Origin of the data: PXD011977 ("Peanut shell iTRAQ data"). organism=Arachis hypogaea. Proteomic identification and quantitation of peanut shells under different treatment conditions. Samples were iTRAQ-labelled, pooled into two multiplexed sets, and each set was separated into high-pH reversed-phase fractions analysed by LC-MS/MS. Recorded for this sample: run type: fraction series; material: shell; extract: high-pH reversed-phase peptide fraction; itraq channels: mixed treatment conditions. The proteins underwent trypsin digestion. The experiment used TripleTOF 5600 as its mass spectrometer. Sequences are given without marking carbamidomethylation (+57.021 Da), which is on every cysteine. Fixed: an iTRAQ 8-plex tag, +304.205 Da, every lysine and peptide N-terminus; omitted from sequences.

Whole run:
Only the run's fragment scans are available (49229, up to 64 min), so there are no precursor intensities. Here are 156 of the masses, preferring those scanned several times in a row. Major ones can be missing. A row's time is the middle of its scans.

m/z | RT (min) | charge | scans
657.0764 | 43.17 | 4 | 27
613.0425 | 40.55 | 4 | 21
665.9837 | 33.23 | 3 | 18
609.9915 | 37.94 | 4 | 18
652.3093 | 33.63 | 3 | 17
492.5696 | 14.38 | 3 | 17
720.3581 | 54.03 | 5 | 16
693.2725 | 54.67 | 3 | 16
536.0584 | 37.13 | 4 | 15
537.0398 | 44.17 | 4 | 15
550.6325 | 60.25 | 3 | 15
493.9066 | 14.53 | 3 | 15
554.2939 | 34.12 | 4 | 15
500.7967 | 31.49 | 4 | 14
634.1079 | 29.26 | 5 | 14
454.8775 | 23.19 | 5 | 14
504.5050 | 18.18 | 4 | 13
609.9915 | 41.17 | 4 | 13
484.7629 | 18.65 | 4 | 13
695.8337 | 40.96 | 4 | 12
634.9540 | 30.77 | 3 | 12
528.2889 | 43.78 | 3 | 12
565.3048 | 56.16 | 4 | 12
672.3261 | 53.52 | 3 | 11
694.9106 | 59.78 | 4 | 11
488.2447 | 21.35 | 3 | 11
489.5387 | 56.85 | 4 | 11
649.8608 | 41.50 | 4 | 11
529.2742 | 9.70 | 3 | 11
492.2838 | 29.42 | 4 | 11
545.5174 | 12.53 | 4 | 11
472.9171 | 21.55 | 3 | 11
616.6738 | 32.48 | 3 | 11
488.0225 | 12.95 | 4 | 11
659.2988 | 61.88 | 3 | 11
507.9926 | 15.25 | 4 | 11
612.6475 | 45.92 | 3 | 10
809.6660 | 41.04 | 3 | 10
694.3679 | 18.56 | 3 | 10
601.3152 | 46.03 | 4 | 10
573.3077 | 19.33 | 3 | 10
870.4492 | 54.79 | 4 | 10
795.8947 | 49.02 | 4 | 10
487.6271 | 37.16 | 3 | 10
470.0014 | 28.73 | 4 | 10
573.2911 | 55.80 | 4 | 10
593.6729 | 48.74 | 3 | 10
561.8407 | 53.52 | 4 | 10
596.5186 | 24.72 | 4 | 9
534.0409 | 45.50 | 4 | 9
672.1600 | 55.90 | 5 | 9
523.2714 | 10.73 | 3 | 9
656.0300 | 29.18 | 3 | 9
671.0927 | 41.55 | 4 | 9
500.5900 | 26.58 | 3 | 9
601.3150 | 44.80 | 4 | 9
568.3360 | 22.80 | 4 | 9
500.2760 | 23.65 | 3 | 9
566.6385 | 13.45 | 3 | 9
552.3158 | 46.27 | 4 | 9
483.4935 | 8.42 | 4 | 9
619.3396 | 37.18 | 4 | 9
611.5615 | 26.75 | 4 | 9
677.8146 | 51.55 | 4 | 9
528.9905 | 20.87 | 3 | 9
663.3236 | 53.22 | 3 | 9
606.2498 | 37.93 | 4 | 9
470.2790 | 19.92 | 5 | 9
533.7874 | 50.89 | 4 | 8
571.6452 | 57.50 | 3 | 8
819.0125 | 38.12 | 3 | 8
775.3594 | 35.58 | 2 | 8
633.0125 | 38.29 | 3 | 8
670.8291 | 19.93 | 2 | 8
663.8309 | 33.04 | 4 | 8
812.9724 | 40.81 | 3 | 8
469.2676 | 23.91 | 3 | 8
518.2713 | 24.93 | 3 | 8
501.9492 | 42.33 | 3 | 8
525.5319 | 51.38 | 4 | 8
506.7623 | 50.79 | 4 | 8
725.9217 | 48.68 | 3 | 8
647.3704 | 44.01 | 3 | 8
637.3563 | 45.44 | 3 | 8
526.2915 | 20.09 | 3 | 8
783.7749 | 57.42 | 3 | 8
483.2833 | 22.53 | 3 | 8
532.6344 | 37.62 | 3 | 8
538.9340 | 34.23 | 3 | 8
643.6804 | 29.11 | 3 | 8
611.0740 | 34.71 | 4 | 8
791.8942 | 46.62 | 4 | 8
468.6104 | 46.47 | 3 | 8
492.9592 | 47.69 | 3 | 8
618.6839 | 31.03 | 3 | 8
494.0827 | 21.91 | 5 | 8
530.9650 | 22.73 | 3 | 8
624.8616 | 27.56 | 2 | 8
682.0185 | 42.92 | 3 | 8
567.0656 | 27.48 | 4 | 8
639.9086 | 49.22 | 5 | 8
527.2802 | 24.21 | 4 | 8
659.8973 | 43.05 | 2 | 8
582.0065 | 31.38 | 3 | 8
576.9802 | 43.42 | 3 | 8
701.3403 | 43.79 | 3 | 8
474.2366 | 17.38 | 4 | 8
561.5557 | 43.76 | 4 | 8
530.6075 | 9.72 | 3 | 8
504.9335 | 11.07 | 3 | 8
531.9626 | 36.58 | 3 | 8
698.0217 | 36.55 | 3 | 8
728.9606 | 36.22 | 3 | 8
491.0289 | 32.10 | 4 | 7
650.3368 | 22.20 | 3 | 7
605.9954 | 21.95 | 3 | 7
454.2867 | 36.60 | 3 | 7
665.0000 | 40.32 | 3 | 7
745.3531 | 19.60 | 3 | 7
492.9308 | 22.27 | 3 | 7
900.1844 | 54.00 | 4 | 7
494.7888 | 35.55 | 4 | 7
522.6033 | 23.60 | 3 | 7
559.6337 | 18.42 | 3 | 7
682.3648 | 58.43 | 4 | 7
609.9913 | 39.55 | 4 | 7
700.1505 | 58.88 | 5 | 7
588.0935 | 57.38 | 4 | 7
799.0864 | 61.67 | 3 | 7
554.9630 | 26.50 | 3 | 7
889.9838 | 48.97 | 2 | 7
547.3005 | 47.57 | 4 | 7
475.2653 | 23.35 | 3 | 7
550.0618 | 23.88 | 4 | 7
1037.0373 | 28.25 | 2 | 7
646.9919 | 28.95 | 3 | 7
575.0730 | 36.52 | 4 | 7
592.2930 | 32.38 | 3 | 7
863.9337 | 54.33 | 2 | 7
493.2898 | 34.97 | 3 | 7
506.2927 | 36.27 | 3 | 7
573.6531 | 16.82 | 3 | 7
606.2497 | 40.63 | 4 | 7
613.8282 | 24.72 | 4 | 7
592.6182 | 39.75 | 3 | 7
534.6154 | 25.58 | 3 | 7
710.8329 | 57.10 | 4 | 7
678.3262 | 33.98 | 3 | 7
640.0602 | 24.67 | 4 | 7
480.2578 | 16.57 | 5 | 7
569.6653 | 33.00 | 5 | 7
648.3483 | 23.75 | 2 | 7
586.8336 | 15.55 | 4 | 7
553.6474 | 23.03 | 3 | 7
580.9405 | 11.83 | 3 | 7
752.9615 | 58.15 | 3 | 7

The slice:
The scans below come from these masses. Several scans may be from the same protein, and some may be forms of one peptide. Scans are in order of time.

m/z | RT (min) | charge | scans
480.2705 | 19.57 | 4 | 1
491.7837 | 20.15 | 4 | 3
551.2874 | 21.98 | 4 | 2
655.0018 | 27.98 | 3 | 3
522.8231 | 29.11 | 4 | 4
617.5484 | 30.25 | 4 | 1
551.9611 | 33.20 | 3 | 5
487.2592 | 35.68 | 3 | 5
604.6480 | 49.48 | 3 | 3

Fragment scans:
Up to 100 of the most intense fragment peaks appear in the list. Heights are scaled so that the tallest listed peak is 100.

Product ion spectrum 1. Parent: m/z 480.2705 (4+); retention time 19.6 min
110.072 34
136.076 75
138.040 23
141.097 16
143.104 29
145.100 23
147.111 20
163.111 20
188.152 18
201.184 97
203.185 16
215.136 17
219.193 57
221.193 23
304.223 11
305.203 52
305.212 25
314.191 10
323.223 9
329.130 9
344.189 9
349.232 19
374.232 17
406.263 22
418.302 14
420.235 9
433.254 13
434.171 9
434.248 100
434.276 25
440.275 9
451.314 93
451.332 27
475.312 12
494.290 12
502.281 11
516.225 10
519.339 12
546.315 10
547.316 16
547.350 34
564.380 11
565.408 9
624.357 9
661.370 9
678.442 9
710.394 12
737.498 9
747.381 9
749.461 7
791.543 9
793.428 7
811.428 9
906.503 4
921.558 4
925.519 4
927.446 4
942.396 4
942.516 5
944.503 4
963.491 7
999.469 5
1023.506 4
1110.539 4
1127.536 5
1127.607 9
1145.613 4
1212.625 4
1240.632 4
Peak assignments:
y(1)	451.314
y(2)	564.380
y(3)	678.442
y(4)	791.543
b(1)	434.248
b(2)	547.350
b(3)	710.394
b(4)	811.428
b(5)	925.519
b(7)	1127.536
b(8)	1240.632
y(1)-NH3	434.276
b(4)-H2O	793.428
b(7)-NH3	1110.539
a(1)	406.263
a(2)	519.339
a(8)	1212.625
imm Y	136.076
whole tag	305.212
Top candidate: EIYTNSDLNIK
Probability correct: 99%
Source protein: Miraculin (Ahy_B05g074362, A0A444YYN2)

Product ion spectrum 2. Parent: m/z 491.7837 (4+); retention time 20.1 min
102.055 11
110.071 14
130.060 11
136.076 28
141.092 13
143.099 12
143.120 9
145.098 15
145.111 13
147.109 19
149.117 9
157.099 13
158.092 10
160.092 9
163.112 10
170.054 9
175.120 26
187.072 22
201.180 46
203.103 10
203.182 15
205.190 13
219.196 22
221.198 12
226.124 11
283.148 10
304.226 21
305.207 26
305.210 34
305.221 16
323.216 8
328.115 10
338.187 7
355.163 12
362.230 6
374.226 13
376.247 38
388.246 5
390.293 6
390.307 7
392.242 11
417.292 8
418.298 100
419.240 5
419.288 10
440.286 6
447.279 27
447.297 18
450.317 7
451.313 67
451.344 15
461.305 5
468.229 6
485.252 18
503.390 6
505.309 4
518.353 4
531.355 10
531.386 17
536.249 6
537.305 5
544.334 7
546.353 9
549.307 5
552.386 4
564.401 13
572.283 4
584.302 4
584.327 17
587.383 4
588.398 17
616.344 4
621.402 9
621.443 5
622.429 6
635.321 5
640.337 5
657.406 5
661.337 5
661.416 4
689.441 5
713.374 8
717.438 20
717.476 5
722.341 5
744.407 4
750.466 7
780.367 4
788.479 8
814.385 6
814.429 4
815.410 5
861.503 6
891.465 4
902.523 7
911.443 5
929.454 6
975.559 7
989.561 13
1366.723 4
Peak assignments:
y(1)	451.313
y(2)	564.401
y(3)	621.443
y(4)	750.466
y(6)	975.559
b(1)	418.298
b(2)	531.386
b(3)	588.398
b(4)	717.438
b(5)	788.479
b(6)	902.523
b(7)	989.561
y(5)-NH3	861.503
a(1)	390.307
a(2)	503.390
a(4)	689.441
PQE internal	355.163
imm E	102.055
whole tag	305.210
Top candidate: LLGEANSPQEGLK
Probability correct: 99%
Source protein: Uncharacterized protein (Ahy_B06g079924, A0A444YGL9)

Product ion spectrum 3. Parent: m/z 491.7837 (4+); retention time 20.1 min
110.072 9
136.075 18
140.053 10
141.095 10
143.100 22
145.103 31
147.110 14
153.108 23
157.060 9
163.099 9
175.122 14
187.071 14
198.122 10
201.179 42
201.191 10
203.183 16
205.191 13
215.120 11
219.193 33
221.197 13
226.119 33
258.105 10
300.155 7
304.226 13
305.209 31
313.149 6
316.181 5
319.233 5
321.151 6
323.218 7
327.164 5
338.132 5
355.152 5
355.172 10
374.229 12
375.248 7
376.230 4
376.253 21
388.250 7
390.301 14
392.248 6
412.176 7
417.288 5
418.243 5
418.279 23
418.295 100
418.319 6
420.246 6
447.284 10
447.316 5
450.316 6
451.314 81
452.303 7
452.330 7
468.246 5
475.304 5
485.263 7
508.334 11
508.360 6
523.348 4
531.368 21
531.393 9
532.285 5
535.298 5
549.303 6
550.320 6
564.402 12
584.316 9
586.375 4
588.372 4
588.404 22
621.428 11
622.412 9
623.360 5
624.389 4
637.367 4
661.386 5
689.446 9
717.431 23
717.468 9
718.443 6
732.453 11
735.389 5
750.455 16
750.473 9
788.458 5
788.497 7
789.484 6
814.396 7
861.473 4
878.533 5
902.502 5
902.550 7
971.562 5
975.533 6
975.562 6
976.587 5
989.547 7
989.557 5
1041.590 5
The same precursor as scan 2 and at about the same time. Shared peaks include that scan's b(4), b(5), b(7), y(1), y(2), y(3), y(4) and y(6).
Peak assignments:
y(1)	451.314
y(2)	564.402
y(3)	621.428
y(4)	750.473
y(5)	878.533
y(6)	975.562
b(1)	418.295
b(2)	531.368
b(3)	588.404
b(4)	717.431
b(5)	788.497
b(6)	902.502
b(7)	989.557
y(4)-H2O	732.453
y(5)-NH3	861.473
b(7)-H2O	971.562
a(1)	390.301
a(4)	689.446
GEA internal	258.105
LGE internal	300.155
SPQ internal	313.149
PQEG internal	412.176
whole tag	305.209
b(4)+i	718.443
Top candidate: LLGEANSPQEGLK
Probability correct: 99%
Source protein: Uncharacterized protein (Ahy_B06g079924, A0A444YGL9)

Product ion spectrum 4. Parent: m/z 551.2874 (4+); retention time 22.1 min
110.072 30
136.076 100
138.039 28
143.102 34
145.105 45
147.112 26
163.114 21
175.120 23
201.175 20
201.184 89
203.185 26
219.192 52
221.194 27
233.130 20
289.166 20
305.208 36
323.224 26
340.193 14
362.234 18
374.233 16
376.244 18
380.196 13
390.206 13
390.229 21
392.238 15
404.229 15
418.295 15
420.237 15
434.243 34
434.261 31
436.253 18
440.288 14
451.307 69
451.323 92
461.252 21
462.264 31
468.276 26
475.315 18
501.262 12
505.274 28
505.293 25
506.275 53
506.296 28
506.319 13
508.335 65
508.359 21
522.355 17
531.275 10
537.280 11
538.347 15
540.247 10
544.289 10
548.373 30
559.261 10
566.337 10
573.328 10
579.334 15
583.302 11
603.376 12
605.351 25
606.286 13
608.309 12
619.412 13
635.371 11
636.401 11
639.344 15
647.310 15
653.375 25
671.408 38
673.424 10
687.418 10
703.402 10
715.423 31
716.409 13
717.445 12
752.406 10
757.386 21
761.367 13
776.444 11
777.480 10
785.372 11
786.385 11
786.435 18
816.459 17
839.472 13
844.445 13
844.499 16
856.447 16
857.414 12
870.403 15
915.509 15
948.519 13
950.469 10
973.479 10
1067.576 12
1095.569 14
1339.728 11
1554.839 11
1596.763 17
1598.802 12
Peak assignments:
y(1)	451.323
y(2)	508.335
y(3)	671.408
b(1)	434.261
b(2)	505.293
b(4)	715.423
b(5)	844.445
b(6)	915.509
imm Y	136.076
whole tag	305.208
Top candidate: EAPLEAASACAGVYGK
Probability correct: 99%
Source protein: Protein EXORDIUM (Ahy_A07g036414, A0A445CG44)

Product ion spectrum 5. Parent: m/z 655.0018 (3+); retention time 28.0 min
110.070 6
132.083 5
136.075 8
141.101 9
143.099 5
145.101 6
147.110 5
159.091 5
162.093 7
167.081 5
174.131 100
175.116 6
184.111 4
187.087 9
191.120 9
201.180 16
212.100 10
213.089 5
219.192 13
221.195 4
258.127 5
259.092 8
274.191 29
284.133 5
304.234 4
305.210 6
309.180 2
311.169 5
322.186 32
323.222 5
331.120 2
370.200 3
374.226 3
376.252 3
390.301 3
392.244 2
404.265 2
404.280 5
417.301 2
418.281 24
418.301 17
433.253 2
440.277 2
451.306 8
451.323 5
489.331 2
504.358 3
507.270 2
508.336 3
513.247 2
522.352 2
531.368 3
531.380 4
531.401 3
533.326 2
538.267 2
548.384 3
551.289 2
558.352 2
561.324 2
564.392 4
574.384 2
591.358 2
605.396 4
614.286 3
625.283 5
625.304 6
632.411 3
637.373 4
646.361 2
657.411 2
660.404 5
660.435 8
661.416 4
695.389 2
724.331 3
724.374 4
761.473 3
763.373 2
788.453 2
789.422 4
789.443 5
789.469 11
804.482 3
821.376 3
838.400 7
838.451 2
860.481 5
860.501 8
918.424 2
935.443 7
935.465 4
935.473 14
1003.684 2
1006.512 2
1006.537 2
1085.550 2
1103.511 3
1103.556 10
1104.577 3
Peak assignments:
y(1)	175.116
y(2)	322.186
y(4)	538.267
y(5)	625.304
y(6)	724.374
y(7)	838.400
y(8)	935.465
y(9)	1006.512
y(10)	1103.556
b(1)	418.301
b(2)	531.380
b(3)	660.435
b(4)	789.469
b(5)	860.501
y(7)-NH3	821.376
y(8)-NH3	918.424
y(10)-H2O	1085.550
a(1)	390.301
a(3)	632.411
a(4)	761.473
PNV internal	311.169
PNVSTD internal	614.286
whole tag	305.210
y(10)+i	1104.577
Top candidate: IIEEAPAPNVSTDFR
Probability correct: 99%
Source protein: Methylcrotonoyl-CoA carboxylase subunit alpha (Ahy_A02g008765, A0A445EFE9)

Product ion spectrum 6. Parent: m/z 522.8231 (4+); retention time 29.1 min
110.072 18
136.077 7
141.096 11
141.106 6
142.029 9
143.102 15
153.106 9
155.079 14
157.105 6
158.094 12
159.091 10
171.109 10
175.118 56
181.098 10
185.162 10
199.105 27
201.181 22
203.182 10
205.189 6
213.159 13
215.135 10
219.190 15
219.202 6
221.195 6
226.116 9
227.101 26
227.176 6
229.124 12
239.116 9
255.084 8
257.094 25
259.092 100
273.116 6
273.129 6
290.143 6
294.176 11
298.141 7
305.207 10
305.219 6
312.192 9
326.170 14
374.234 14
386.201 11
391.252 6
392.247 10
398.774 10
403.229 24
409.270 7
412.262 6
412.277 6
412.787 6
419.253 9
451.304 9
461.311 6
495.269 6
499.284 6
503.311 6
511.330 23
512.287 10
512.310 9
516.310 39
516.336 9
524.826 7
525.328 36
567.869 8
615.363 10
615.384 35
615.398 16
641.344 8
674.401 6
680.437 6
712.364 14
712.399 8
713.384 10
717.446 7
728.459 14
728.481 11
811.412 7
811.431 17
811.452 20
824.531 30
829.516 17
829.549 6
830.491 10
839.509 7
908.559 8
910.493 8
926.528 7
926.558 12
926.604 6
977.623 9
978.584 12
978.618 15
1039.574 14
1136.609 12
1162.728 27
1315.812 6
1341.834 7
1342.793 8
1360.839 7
Peak assignments:
y(1)	175.118
y(2)	290.143
y(3)	403.229
y(4)	516.310
y(5)	615.384
y(6)	728.459
y(7)	829.516
y(8)	926.558
b(1)	392.247
b(2)	824.531
b(2)^2	412.787
b(3)^2	461.311
b(4)	978.618
b(5)^2	525.328
b(6)	1162.728
b(8)	1360.839
y(1)-H2O	157.105
y(1)-NH3	158.094
y(2)-NH3	273.116
y(3)-NH3	386.201
y(4)-NH3	499.284
y(8)-H2O	908.559
y(9)-H2O^2	511.330
b(5)-H2O^2	516.336
b(8)-H2O	1342.793
PGA internal	226.116
LPT-H2O internal	294.176
LPT internal	312.192
whole tag	305.207
Top candidate: SKPGALPTIVLLDR
Probability correct: 99%
Source protein: EGF-like domain-containing protein (Ahy_A09g042227, A0A445BF67)

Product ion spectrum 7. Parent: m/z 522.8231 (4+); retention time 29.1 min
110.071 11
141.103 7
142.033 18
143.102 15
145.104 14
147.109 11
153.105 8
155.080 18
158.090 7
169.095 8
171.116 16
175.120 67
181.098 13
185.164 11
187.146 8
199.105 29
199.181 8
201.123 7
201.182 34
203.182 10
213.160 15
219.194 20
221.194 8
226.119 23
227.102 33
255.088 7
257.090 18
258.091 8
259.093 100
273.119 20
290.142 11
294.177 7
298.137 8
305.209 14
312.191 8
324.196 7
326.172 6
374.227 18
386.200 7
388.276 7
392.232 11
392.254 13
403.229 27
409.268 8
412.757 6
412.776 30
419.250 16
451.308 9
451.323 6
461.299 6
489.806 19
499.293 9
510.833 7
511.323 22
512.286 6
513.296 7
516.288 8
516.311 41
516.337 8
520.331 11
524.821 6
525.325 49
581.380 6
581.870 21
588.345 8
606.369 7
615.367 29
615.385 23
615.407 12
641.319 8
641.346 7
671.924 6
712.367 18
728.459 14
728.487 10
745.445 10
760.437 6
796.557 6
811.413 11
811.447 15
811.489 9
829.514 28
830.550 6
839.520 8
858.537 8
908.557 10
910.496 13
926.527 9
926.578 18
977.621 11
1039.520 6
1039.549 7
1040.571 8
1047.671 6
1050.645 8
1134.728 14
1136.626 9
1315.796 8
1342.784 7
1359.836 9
Same precursor as scan 6 and at about the same time. Shared peaks include that scan's y(1), y(2), y(3), y(4), y(5), y(6), y(7) and y(8).
Peak assignments:
y(1)	175.120
y(2)	290.142
y(3)	403.229
y(4)	516.311
y(5)	615.385
y(6)	728.459
y(7)	829.514
y(8)	926.578
y(9)^2	520.331
b(1)	392.254
b(2)^2	412.776
b(3)^2	461.299
b(4)^2	489.806
b(5)^2	525.325
b(6)^2	581.870
y(1)-NH3	158.090
y(2)-NH3	273.119
y(3)-NH3	386.200
y(4)-NH3	499.293
y(7)-H2O	811.489
y(8)-H2O	908.557
y(9)-H2O^2	511.323
b(5)-H2O^2	516.337
b(8)-H2O	1342.784
b(8)-H2O^2	671.924
a(2)	796.557
PGA internal	226.119
LPT-H2O internal	294.177
LPT internal	312.191
whole tag	305.209
Top candidate: SKPGALPTIVLLDR
Probability correct: 99%
Source protein: EGF-like domain-containing protein (Ahy_A09g042227, A0A445BF67)

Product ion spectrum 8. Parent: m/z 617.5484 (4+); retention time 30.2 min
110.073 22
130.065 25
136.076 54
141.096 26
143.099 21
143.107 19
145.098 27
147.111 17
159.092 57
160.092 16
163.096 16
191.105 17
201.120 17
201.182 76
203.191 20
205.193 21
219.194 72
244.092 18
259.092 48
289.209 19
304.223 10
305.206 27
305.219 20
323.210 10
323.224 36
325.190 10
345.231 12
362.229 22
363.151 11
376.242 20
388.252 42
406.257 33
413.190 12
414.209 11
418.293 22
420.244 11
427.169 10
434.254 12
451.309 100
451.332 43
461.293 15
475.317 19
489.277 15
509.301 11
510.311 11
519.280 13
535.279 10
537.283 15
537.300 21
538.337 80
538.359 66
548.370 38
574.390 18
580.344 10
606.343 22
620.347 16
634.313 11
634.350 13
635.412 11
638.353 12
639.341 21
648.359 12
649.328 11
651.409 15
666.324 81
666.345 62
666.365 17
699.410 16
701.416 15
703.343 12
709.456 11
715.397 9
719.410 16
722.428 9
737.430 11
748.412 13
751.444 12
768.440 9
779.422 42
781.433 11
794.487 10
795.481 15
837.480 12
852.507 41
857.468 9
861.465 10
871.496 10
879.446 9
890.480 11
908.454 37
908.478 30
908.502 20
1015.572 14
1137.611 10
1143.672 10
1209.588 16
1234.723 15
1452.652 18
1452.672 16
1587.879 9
Peak assignments:
y(1)	451.309
y(2)	538.359
y(5)	795.481
y(6)	852.507
y(7)	1015.572
b(1)	406.257
b(2)	537.300
b(3)	666.345
b(4)	779.422
b(5)	908.478
b(7)	1209.588
b(9)	1452.652
b(2)-H2O	519.280
b(5)-H2O	890.480
a(2)	509.301
a(3)	638.353
imm Y	136.076
imm W	159.092
imm W+i	160.092
Top candidate: TMELEWDNEYGSGISK
Probability correct: 99%
Source protein: Methylcrotonoyl-CoA carboxylase subunit alpha (Ahy_A02g008765, A0A445EFE9)

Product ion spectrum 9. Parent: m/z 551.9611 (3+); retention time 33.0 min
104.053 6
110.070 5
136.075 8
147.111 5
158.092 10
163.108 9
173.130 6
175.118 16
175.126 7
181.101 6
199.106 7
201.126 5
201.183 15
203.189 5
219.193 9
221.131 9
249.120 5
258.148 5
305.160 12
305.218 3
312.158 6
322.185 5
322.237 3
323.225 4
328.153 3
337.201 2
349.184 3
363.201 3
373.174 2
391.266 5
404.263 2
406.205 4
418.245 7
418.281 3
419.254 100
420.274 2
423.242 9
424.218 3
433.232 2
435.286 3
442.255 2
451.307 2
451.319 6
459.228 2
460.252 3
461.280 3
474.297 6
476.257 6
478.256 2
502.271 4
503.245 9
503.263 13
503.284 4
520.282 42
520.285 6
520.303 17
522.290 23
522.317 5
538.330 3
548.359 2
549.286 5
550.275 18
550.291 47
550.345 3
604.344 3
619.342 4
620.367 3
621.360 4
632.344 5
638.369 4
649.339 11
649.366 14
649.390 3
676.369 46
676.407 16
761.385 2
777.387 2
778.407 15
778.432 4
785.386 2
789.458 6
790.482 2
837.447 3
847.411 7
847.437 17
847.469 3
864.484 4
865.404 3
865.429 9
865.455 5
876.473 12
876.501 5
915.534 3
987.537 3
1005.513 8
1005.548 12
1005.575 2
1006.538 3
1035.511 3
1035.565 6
Peak assignments:
y(1)	175.118
y(2)	322.185
y(3)	423.242
y(4)	520.285
y(5)	619.342
y(6)	676.369
y(7)	789.458
y(8)	876.501
y(9)	1005.548
y(9)^2	503.263
b(1)	419.254
b(2)	550.291
b(3)	649.366
b(4)	778.407
b(5)	865.429
b(7)	1035.565
y(1)-NH3	158.092
y(2)-NH3	305.160
y(3)-NH3	406.205
y(4)-H2O	502.271
y(9)-H2O	987.537
b(3)-NH3	632.344
b(4)-NH3	761.385
b(5)-H2O	847.437
a(1)	391.266
a(2)	522.290
a(3)	621.360
a(5)	837.447
SL-CO internal	173.130
PT internal	199.106
SL internal	201.126
TF-CO internal	221.131
TF internal	249.120
SLG internal	258.148
imm M	104.053
y(9)+i	1006.538
Top candidate: NMVESLGVPTFR
Probability correct: 99%
Source protein: Dihydrolipoamide acetyltransferase component of pyruvate dehydrogenase complex (Ahy_B09g099147, A0A444XTX5)

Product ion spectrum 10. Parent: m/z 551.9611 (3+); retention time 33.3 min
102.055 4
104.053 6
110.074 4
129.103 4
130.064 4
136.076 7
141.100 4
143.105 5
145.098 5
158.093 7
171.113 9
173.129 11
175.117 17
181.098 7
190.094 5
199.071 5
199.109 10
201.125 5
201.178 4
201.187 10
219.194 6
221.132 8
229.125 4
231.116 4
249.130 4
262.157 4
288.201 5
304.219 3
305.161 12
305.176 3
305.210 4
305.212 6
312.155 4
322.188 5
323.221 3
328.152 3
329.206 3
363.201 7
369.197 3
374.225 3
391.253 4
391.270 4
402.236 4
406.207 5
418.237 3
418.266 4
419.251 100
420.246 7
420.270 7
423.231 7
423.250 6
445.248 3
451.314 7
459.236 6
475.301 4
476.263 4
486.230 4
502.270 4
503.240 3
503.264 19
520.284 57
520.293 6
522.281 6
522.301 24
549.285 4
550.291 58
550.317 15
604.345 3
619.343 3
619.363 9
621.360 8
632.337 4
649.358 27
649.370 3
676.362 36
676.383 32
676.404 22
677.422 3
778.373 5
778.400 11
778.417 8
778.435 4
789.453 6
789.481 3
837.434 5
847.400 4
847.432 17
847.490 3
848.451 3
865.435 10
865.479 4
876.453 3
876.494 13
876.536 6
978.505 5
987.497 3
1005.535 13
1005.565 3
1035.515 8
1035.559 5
The same precursor as scan 9 and at about the same time. The peaks in common include that scan's y(2), y(3), y(4), y(6), y(7), y(8), y(9) and y(9)^2.
Peak assignments:
y(1)	175.117
y(2)	322.188
y(3)	423.231
y(4)	520.284
y(5)	619.363
y(6)	676.383
y(7)	789.453
y(8)	876.494
y(9)	1005.535
y(9)^2	503.264
b(1)	419.251
b(2)	550.291
b(3)	649.370
b(4)	778.400
b(5)	865.435
b(6)	978.505
b(7)	1035.559
y(1)-NH3	158.093
y(2)-NH3	305.161
y(3)-NH3	406.207
y(4)-H2O	502.270
y(9)-H2O	987.497
b(3)-NH3	632.337
b(5)-H2O	847.432
a(1)	391.253
a(2)	522.301
a(3)	621.360
a(5)	837.434
LG internal	171.113
SL-CO internal	173.129
PT-H2O internal	181.098
PT internal	199.109
SL internal	201.125
MV internal	231.116
VPTF internal	445.248
imm E	102.055
imm M	104.053
whole tag	305.210
Top candidate: NMVESLGVPTFR
Probability correct: 99%
Source protein: Dihydrolipoamide acetyltransferase component of pyruvate dehydrogenase complex (Ahy_B09g099147, A0A444XTX5)

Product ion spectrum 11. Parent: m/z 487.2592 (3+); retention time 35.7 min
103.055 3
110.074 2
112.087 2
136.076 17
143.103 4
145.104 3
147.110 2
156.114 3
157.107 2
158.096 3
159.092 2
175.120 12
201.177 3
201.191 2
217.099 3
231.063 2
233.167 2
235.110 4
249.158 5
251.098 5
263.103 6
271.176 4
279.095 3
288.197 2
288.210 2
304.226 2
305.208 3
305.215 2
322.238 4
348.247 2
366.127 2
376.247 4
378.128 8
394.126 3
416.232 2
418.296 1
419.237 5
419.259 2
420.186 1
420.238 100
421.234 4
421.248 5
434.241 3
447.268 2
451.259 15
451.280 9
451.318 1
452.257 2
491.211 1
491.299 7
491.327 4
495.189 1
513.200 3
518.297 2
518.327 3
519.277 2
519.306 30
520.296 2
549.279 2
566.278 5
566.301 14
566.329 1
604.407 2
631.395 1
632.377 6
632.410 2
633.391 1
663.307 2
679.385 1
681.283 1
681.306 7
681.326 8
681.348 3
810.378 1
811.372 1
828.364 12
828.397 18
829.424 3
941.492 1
Peak assignments:
y(1)	175.120
y(2)	288.197
y(3)	451.259
y(4)	566.301
y(5)	681.326
y(6)	828.397
y(7)	941.492
b(1)	420.238
b(2)	519.306
b(3)	632.377
y(1)-H2O	157.107
y(1)-NH3	158.096
y(2)-NH3	271.176
y(3)-NH3	434.241
y(4)-NH3	549.279
y(5)-H2O	663.307
y(6)-H2O	810.378
y(6)-NH3	811.372
a(2)	491.299
a(3)	604.407
DD internal	231.063
FD-CO internal	235.110
DY-CO internal	251.098
FD internal	263.103
DY internal	279.095
FDD internal	378.128
DDY internal	394.126
IFDD internal	491.211
imm R-NH3	112.087
imm Y	136.076
whole tag	305.215
b(1)+i	421.248
y(3)+i	452.257
Top candidate: DVIFDDYLR
Probability correct: 99%
Source protein: Malate dehydrogenase [NADP], chloroplastic (Ahy_B09g098555, A0A444XRL1)

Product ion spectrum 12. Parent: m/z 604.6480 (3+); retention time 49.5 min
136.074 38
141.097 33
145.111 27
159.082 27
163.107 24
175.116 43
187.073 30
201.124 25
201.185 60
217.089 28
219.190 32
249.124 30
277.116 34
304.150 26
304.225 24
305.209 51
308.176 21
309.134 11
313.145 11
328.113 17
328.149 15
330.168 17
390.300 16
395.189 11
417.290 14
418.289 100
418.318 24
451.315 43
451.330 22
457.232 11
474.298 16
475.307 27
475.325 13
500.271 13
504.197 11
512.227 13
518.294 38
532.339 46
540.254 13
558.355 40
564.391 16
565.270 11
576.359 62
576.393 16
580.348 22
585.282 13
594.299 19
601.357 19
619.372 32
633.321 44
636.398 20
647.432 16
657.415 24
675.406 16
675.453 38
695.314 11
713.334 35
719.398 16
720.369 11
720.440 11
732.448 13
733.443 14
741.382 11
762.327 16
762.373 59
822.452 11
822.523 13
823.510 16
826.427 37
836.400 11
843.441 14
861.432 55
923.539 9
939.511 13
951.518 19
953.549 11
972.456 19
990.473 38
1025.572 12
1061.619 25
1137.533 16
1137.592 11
Peak assignments:
y(1)	175.116
y(2)	304.150
y(4)	518.294
y(5)	633.321
y(6)	762.373
y(7)	861.432
y(8)	990.473
y(9)	1137.533
b(1)	418.289
b(2)	475.325
b(3)	576.359
b(4)	675.453
b(5)	822.523
b(6)	951.518
y(4)-H2O	500.271
y(7)-H2O	843.441
y(8)-H2O	972.456
b(3)-H2O	558.355
b(4)-H2O	657.415
a(1)	390.300
a(4)	647.432
a(6)	923.539
DTL internal	330.168
whole tag	305.209
Top candidate: LGTVFEVEDTLER
Probability correct: 99%
Source protein: Diphthine--ammonia ligase (Ahy_A06g029092, A0A445CSH4)

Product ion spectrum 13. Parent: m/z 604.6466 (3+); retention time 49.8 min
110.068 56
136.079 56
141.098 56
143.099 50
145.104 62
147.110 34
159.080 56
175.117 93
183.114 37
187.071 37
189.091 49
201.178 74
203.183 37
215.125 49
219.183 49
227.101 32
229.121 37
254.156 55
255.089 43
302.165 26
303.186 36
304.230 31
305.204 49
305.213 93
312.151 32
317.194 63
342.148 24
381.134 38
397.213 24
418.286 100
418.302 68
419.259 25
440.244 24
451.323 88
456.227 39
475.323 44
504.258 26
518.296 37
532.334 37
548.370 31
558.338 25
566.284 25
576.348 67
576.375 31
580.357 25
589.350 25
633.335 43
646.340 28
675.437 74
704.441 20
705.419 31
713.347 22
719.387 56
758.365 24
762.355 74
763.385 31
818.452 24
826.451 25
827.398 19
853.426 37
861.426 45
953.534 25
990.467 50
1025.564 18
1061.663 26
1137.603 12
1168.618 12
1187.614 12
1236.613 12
The same precursor as scan 12 and at about the same time. The peaks in common include scan 12's b(2), b(4), y(1), y(4), y(5), y(6), y(7) and y(8).
Peak assignments:
y(1)	175.117
y(4)	518.296
y(5)	633.335
y(6)	762.355
y(7)	861.426
y(8)	990.467
y(10)	1236.613
b(1)	418.302
b(2)	475.323
b(3)	576.375
b(4)	675.437
b(3)-H2O	558.338
a(3)	548.370
whole tag	305.213
Top candidate: LGTVFEVEDTLER
Probability correct: 99%
Source protein: Diphthine--ammonia ligase (Ahy_A06g029092, A0A445CSH4)

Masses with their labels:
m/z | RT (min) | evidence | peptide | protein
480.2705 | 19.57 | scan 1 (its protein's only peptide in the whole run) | EIYTNSDLNIK | Miraculin (A0A444YYN2) (rests on one peptide)
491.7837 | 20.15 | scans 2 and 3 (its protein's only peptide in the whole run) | LLGEANSPQEGLK | Uncharacterized protein (A0A444YGL9) (rests on one peptide)
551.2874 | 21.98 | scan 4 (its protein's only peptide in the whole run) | EAPLEAASACAGVYGK | Protein EXORDIUM (A0A445CG44) (rests on one peptide)
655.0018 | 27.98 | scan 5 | IIEEAPAPNVSTDFR | Methylcrotonoyl-CoA carboxylase subunit alpha (A0A445EFE9)
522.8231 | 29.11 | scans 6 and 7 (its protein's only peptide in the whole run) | SKPGALPTIVLLDR | EGF-like domain-containing protein (A0A445BF67) (rests on one peptide)
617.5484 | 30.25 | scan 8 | TMELEWDNEYGSGISK | Methylcrotonoyl-CoA carboxylase subunit alpha (A0A445EFE9)
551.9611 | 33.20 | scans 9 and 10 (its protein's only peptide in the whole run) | NMVESLGVPTFR | Dihydrolipoamide acetyltransferase component of pyruvate dehydrogenase complex (A0A444XTX5) (rests on one peptide)
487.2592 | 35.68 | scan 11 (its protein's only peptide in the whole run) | DVIFDDYLR | Malate dehydrogenase [NADP], chloroplastic (A0A444XRL1) (rests on one peptide)
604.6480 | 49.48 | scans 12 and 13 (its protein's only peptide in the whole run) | LGTVFEVEDTLER | Diphthine--ammonia ligase (A0A445CSH4) (rests on one peptide)

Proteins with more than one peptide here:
- Scans 5 and 8: 2 peptides of Methylcrotonoyl-CoA carboxylase subunit alpha (Ahy_A02g008765, A0A445EFE9). These scans cover residues 288-302 and 561-576 of its 746 residues.